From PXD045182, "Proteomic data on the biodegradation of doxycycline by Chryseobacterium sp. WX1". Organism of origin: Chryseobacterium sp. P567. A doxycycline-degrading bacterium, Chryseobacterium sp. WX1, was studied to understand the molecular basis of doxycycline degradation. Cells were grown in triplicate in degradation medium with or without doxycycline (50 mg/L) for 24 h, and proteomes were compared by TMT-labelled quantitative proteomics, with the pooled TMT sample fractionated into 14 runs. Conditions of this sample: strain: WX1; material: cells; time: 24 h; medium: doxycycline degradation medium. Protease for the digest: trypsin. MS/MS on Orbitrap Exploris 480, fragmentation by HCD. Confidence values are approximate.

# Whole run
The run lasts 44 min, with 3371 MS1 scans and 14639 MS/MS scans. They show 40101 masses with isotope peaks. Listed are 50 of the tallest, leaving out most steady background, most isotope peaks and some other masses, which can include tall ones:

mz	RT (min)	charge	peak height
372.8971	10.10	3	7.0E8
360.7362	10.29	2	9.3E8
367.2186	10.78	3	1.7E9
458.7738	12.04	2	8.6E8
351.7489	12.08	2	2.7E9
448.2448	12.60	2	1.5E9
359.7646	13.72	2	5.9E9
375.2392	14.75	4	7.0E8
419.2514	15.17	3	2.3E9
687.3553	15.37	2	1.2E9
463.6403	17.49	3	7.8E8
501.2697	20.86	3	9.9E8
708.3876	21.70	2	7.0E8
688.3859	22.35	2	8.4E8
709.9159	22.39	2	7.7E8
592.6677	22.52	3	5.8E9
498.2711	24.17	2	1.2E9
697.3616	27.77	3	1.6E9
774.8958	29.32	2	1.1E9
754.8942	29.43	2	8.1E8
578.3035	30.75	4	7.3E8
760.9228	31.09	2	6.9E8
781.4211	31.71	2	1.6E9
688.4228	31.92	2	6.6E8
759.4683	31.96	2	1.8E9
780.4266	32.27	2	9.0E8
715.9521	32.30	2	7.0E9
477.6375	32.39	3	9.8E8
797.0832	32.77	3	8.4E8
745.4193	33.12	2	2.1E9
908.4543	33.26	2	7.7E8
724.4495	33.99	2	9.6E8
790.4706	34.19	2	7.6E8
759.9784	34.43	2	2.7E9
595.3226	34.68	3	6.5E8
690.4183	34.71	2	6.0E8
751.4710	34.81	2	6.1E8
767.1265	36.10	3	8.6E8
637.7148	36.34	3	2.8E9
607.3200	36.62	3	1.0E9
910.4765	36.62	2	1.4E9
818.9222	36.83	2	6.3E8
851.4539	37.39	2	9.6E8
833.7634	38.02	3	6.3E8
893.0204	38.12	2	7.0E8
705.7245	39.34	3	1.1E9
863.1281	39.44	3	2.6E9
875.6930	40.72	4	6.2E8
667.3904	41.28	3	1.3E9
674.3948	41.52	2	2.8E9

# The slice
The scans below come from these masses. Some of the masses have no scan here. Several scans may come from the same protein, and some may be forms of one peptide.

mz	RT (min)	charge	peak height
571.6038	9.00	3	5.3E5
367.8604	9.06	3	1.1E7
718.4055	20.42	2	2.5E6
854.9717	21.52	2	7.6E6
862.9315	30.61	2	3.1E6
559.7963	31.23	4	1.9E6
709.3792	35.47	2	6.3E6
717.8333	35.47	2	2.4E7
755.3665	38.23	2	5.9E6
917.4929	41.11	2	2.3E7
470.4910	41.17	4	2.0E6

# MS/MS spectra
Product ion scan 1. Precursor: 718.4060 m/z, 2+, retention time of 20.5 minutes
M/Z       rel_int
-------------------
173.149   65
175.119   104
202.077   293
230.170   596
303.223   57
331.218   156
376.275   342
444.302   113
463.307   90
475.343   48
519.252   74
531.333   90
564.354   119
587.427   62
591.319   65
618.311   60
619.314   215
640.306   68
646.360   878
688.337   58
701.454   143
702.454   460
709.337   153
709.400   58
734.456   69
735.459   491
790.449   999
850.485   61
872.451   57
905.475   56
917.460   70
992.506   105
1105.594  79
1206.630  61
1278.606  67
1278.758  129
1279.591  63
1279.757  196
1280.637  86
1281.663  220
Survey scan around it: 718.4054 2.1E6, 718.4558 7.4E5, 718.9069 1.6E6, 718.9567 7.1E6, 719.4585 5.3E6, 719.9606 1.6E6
Top hit: [TMT6plex]-TLSDPETSK[TMT6plex], very high, 99%
Source protein: Glycosyl hydrolase (EG352_01755, A0AAD1DXK9, Chryseobacterium indologenes)
Fragment assignments:
m/z 376.275: y1
m/z 463.307: y2
m/z 564.354: y3
m/z 790.449: y5
m/z 905.475: y6
m/z 992.506: y7
m/z 1105.594: y8
m/z 331.218: b1
m/z 444.302: b2
m/z 531.333: b3
m/z 646.360: b4
m/z 872.451: b6
m/z 303.223: a1
m/z 709.400: p-H2O 2+
m/z 230.170: tag ion

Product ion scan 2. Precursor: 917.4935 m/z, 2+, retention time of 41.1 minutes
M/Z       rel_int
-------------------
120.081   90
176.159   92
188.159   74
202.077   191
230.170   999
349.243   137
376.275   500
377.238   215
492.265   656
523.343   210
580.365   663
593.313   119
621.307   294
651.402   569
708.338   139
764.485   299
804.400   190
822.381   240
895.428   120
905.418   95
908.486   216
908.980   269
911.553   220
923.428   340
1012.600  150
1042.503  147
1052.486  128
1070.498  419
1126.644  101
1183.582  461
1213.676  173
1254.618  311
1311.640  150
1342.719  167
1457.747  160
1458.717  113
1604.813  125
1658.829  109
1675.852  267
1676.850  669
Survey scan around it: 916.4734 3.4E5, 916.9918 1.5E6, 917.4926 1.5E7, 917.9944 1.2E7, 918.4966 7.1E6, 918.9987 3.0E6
Top hit: [TMT6plex]-FDESNTFLAGFK[TMT6plex], very high, 99%
Source protein: Protein translocase subunit SecY (secY, A0A1Z3W7D4, Chryseobacterium indologenes)
Fragment assignments:
m/z 376.275: y1
m/z 523.343: y2
m/z 580.365: y3
m/z 651.402: y4
m/z 764.485: y5
m/z 911.553: y6
m/z 1012.600: y7
m/z 1126.644: y8
m/z 1213.676: y9
m/z 1342.719: y10
m/z 1457.747: y11
m/z 377.238: b1
m/z 492.265: b2
m/z 621.307: b3
m/z 708.338: b4
m/z 822.381: b5
m/z 923.428: b6
m/z 1070.498: b7
m/z 1183.582: b8
m/z 1254.618: b9
m/z 1311.640: b10
m/z 1458.717: b11
m/z 905.418: b6-H2O
m/z 1052.486: b7-H2O
m/z 349.243: a1
m/z 593.313: a3
m/z 895.428: a6
m/z 1042.503: a7
m/z 908.486: p-H2O 2+
m/z 908.980: p-NH3 2+
m/z 120.081: imm(F)
m/z 230.170: tag ion

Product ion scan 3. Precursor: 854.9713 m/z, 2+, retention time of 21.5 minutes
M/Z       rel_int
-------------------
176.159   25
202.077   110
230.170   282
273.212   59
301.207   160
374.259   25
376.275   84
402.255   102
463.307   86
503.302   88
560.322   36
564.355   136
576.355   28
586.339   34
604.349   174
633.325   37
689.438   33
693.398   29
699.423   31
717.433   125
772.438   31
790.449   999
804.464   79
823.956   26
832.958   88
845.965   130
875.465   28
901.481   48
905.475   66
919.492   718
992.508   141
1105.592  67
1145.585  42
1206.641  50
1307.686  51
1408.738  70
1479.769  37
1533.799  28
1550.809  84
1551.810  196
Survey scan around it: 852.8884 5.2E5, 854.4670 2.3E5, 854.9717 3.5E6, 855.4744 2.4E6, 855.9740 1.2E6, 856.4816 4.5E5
Compared with scan 1, this peptide measures about 273.13 Da heavier. Recurring here: that scan's y1, y2, y3, y5, y6, y7 and y8. Shifted by that mass: scan 1's b1 to 604.349 (b4 here), b2 to 717.433 (b5 here), b3 to 804.464 (b6 here), b4 to 919.492 (b7 here), b6 to 1145.585 (b9 here).
Top hit: [TMT6plex]-ATTTLSDPETSK[TMT6plex], very high, 99%
Source protein: Glycosyl hydrolase (EG352_01755, A0AAD1DXK9, Chryseobacterium indologenes)
Fragment assignments:
m/z 376.275: y1
m/z 463.307: y2
m/z 564.355: y3
m/z 693.398: y4
m/z 790.449: y5
m/z 905.475: y6
m/z 992.508: y7
m/z 1105.592: y8
m/z 1206.641: y9
m/z 1307.686: y10
m/z 1408.738: y11
m/z 301.207: b1
m/z 402.255: b2
m/z 503.302: b3
m/z 604.349: b4
m/z 717.433: b5
m/z 804.464: b6
m/z 919.492: b7
m/z 1145.585: b9
m/z 772.438: y5-H2O
m/z 586.339: b4-H2O
m/z 699.423: b5-H2O
m/z 901.481: b7-H2O
m/z 273.212: a1
m/z 374.259: a2
m/z 576.355: a4
m/z 689.438: a5
m/z 845.965: p-H2O 2+
m/z 230.170: tag ion

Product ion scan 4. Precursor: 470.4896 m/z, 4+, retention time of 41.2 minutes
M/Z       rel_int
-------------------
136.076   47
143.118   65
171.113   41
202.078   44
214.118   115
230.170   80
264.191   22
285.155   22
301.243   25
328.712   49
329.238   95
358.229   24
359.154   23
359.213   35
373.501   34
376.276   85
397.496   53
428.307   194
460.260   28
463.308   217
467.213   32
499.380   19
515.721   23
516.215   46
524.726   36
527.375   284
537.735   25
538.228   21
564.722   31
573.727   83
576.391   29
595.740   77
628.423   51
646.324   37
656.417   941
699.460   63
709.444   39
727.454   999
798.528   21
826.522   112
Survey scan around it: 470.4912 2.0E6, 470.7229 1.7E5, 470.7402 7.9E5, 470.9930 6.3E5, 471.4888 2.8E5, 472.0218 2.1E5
Top hit: [TMT6plex]-ETADYLDDILSK[TMT6plex] plus a calcium ion in place of two protons (+37.947 Da), site not determined, low, 40%
Source protein: Protein translocase subunit SecY (secY, A0A1Z3W7D4, Chryseobacterium indologenes), if the peptide is right
Fragment assignments:
m/z 376.276: y1
m/z 463.308: y2
m/z 576.391: y3
m/z 359.213: b1
m/z 460.260: b2
m/z 646.324: b4
m/z 136.076: imm(Y)
m/z 230.170: tag ion

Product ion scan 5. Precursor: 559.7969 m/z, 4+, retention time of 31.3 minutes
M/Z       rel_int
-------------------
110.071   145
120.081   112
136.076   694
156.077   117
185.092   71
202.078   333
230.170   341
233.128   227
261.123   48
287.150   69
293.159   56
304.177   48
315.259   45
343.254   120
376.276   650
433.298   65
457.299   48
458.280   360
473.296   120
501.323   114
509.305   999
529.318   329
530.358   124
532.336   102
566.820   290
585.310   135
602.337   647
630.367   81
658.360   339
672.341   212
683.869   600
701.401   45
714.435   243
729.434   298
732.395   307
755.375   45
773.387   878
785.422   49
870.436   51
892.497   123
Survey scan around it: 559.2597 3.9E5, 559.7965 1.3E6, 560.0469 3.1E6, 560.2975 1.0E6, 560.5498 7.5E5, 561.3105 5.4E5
Top hit: [TMT6plex]-IN[Deamidated]AEDPYADFRPSPGK[TMT6plex], very high, 98%
Source protein: Biotin carboxylase (accC, A0A1Z3W569, Chryseobacterium indologenes)
Fragment assignments:
m/z 376.276: y1
m/z 433.298: y2
m/z 714.435: y5
m/z 509.305: y7 2+
m/z 566.820: y8 2+
m/z 602.337: y9 2+
m/z 683.869: y10 2+
m/z 732.395: y11 2+
m/z 343.254: b1
m/z 458.280: b2
m/z 529.318: b3
m/z 658.360: b4
m/z 773.387: b5
m/z 870.436: b6
m/z 755.375: b5-H2O
m/z 315.259: a1
m/z 501.323: a3
m/z 630.367: a4
m/z 185.092: internal PS
m/z 233.128: internal PY-CO
m/z 261.123: internal PY
m/z 304.177: internal FR
m/z 120.081: imm(F)
m/z 136.076: imm(Y)
m/z 230.170: tag ion

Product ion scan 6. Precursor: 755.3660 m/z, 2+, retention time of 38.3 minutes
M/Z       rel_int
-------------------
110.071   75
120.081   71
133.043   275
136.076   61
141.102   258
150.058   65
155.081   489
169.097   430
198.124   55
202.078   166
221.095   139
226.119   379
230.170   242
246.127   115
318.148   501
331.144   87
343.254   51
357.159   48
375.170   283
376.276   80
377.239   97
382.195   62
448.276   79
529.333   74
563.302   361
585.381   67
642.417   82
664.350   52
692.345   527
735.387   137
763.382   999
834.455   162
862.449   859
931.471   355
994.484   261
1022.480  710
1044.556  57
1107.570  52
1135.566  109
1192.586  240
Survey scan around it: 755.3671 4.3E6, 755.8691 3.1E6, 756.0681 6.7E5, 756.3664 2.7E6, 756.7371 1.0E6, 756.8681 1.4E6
Top hit: [TMT6plex]-FADEAVC[Carbamidomethyl]IGPAM, very high, 99%
Source protein: Biotin carboxylase (accC, A0A1Z3W569, Chryseobacterium indologenes)
Fragment assignments:
m/z 150.058: y1
m/z 221.095: y2
m/z 318.148: y3
m/z 375.170: y4
m/z 377.239: b1
m/z 448.276: b2
m/z 563.302: b3
m/z 692.345: b4
m/z 763.382: b5
m/z 862.449: b6
m/z 1022.480: b7
m/z 1135.566: b8
m/z 1192.586: b9
m/z 357.159: y4-H2O
m/z 664.350: a4
m/z 735.387: a5
m/z 834.455: a6
m/z 994.484: a7
m/z 1107.570: a8
m/z 141.102: internal PA-CO
m/z 155.081: internal GP
m/z 169.097: internal PA
m/z 226.119: internal GPA
m/z 331.144: internal AVC[Carbamidomethyl]
m/z 120.081: imm(F)
m/z 133.043: imm(C(cam))
m/z 230.170: tag ion

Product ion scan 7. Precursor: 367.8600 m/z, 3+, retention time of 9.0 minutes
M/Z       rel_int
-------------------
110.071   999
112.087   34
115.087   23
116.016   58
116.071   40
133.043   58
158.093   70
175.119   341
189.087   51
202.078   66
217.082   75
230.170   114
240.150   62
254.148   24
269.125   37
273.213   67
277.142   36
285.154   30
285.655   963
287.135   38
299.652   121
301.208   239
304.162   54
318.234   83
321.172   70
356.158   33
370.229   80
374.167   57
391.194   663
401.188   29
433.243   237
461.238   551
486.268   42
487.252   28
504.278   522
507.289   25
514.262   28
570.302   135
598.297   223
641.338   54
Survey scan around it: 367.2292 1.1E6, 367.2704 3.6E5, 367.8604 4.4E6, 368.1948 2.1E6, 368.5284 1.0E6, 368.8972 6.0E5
Top hit: [TMT6plex]-AC[Carbamidomethyl]HLSER, very high, 99%
Source protein: Biotin carboxylase (accC, A0A1Z3W569, Chryseobacterium indologenes)
Fragment assignments:
m/z 175.119: y1
m/z 304.162: y2
m/z 391.194: y3
m/z 504.278: y4
m/z 641.338: y5
m/z 321.172: y5 2+
m/z 401.188: y6 2+
m/z 301.208: b1
m/z 461.238: b2
m/z 598.297: b3
m/z 299.652: b3 2+
m/z 158.093: y1-NH3
m/z 287.135: y2-NH3
m/z 374.167: y3-NH3
m/z 486.268: y4-H2O
m/z 487.252: y4-NH3
m/z 273.213: a1
m/z 433.243: a2
m/z 570.302: a3
m/z 189.087: internal SE-CO
m/z 217.082: internal SE
m/z 110.071: imm(H)
m/z 112.087: imm(R-NH3)
m/z 133.043: imm(C(cam))
m/z 230.170: tag ion

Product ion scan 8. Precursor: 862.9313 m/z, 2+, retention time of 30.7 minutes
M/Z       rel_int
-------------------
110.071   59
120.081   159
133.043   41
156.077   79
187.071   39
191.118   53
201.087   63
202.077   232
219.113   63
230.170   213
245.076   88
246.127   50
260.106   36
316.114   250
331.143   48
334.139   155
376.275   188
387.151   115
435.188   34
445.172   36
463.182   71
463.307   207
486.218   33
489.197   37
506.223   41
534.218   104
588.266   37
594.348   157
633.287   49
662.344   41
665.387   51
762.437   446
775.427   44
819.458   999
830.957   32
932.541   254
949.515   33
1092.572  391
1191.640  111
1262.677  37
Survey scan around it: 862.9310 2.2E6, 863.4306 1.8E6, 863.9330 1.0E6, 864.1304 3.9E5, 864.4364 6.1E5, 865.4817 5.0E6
Top hit: FADEAVC[Carbamidomethyl]IGPAMSK[TMT6plex], very high, 99%
Source protein: Biotin carboxylase (accC, A0A1Z3W569, Chryseobacterium indologenes)
Fragment assignments:
m/z 376.275: y1
m/z 463.307: y2
m/z 594.348: y3
m/z 665.387: y4
m/z 762.437: y5
m/z 819.458: y6
m/z 932.541: y7
m/z 1092.572: y8
m/z 1191.640: y9
m/z 1262.677: y10
m/z 219.113: b2
m/z 334.139: b3
m/z 463.182: b4
m/z 534.218: b5
m/z 633.287: b6
m/z 445.172: b4-H2O
m/z 191.118: a2
m/z 435.188: a4
m/z 506.223: a5
m/z 187.071: internal AD
m/z 201.087: internal EA
m/z 245.076: internal DE
m/z 260.106: internal VC[Carbamidomethyl]
m/z 316.114: internal ADE
m/z 331.143: internal AVC[Carbamidomethyl]
m/z 387.151: internal ADEA
m/z 120.081: imm(F)
m/z 133.043: imm(C(cam))
m/z 230.170: tag ion

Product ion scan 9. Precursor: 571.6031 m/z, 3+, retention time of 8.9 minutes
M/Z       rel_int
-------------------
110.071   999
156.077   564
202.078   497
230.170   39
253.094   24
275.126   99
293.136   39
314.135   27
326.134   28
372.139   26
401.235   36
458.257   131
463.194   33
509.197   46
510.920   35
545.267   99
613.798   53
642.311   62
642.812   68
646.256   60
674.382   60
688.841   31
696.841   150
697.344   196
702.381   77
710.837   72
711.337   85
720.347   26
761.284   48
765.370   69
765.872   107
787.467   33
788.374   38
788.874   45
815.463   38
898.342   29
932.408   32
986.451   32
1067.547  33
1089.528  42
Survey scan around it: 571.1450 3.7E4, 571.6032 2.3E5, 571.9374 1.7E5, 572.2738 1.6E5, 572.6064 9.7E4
Top hit: none found

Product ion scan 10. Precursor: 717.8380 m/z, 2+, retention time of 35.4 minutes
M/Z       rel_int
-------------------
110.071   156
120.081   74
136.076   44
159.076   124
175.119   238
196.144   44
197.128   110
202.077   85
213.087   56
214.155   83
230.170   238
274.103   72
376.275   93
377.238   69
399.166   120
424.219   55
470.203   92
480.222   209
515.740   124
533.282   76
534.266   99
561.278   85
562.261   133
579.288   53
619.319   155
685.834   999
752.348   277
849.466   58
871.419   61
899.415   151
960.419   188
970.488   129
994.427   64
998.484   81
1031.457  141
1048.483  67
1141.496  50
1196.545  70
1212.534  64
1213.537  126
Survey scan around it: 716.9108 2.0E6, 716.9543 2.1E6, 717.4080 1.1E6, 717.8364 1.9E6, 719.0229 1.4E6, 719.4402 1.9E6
Top hit: [TMT6plex]-FMEDFVM[Oxidation]DR, high, 90%
Source protein: Biotin carboxylase (accC, A0A1Z3W569, Chryseobacterium indologenes)
Fragment assignments:
m/z 175.119: y1
m/z 377.238: b1
m/z 752.348: b4
m/z 899.415: b5
m/z 998.484: b6
m/z 619.319: y5-CH4SO
m/z 994.427: y8-CH4SO
m/z 1196.545: b8-CH4SO
m/z 871.419: a5
m/z 970.488: a6
m/z 685.834: p-CH4SO 2+
m/z 120.081: imm(F)
m/z 230.170: tag ion

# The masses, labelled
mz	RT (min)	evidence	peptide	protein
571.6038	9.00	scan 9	not assigned	-
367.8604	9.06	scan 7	[TMT6plex]-AC[Carbamidomethyl]HLSER	accC
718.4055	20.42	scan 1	[TMT6plex]-TLSDPETSK[TMT6plex]	Glycosyl hydrolase (A0AAD1DXK9)
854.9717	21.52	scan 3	[TMT6plex]-ATTTLSDPETSK[TMT6plex]	Glycosyl hydrolase (A0AAD1DXK9)
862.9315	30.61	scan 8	FADEAVC[Carbamidomethyl]IGPAMSK[TMT6plex]	accC
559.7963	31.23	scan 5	[TMT6plex]-IN[Deamidated]AEDPYADFRPSPGK[TMT6plex]	accC
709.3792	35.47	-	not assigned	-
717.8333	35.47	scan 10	[TMT6plex]-FMEDFVM[Oxidation]DR	accC
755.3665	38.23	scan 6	[TMT6plex]-FADEAVC[Carbamidomethyl]IGPAM	accC
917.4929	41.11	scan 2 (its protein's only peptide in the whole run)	[TMT6plex]-FDESNTFLAGFK[TMT6plex]	secY (rests on one peptide)
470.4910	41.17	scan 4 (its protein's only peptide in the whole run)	[TMT6plex]-ETADYLDDILSK[TMT6plex] + a calcium ion in place of two protons (+37.947 Da) (site open) (only a guess)	secY, if the peptide is right (rests on one peptide)

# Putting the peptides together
- Scans 1 and 3: 2 peptides of Glycosyl hydrolase (EG352_01755, A0AAD1DXK9, Chryseobacterium indologenes). These scans cover residues 280-291 of its 479 residues.
- Scans 5, 6, 7, 8 and 10: 5 peptides of Biotin carboxylase (accC, A0A1Z3W569, Chryseobacterium indologenes). These scans cover residues 44-57, 221-227, 337-352 and 438-446 of its 451 residues.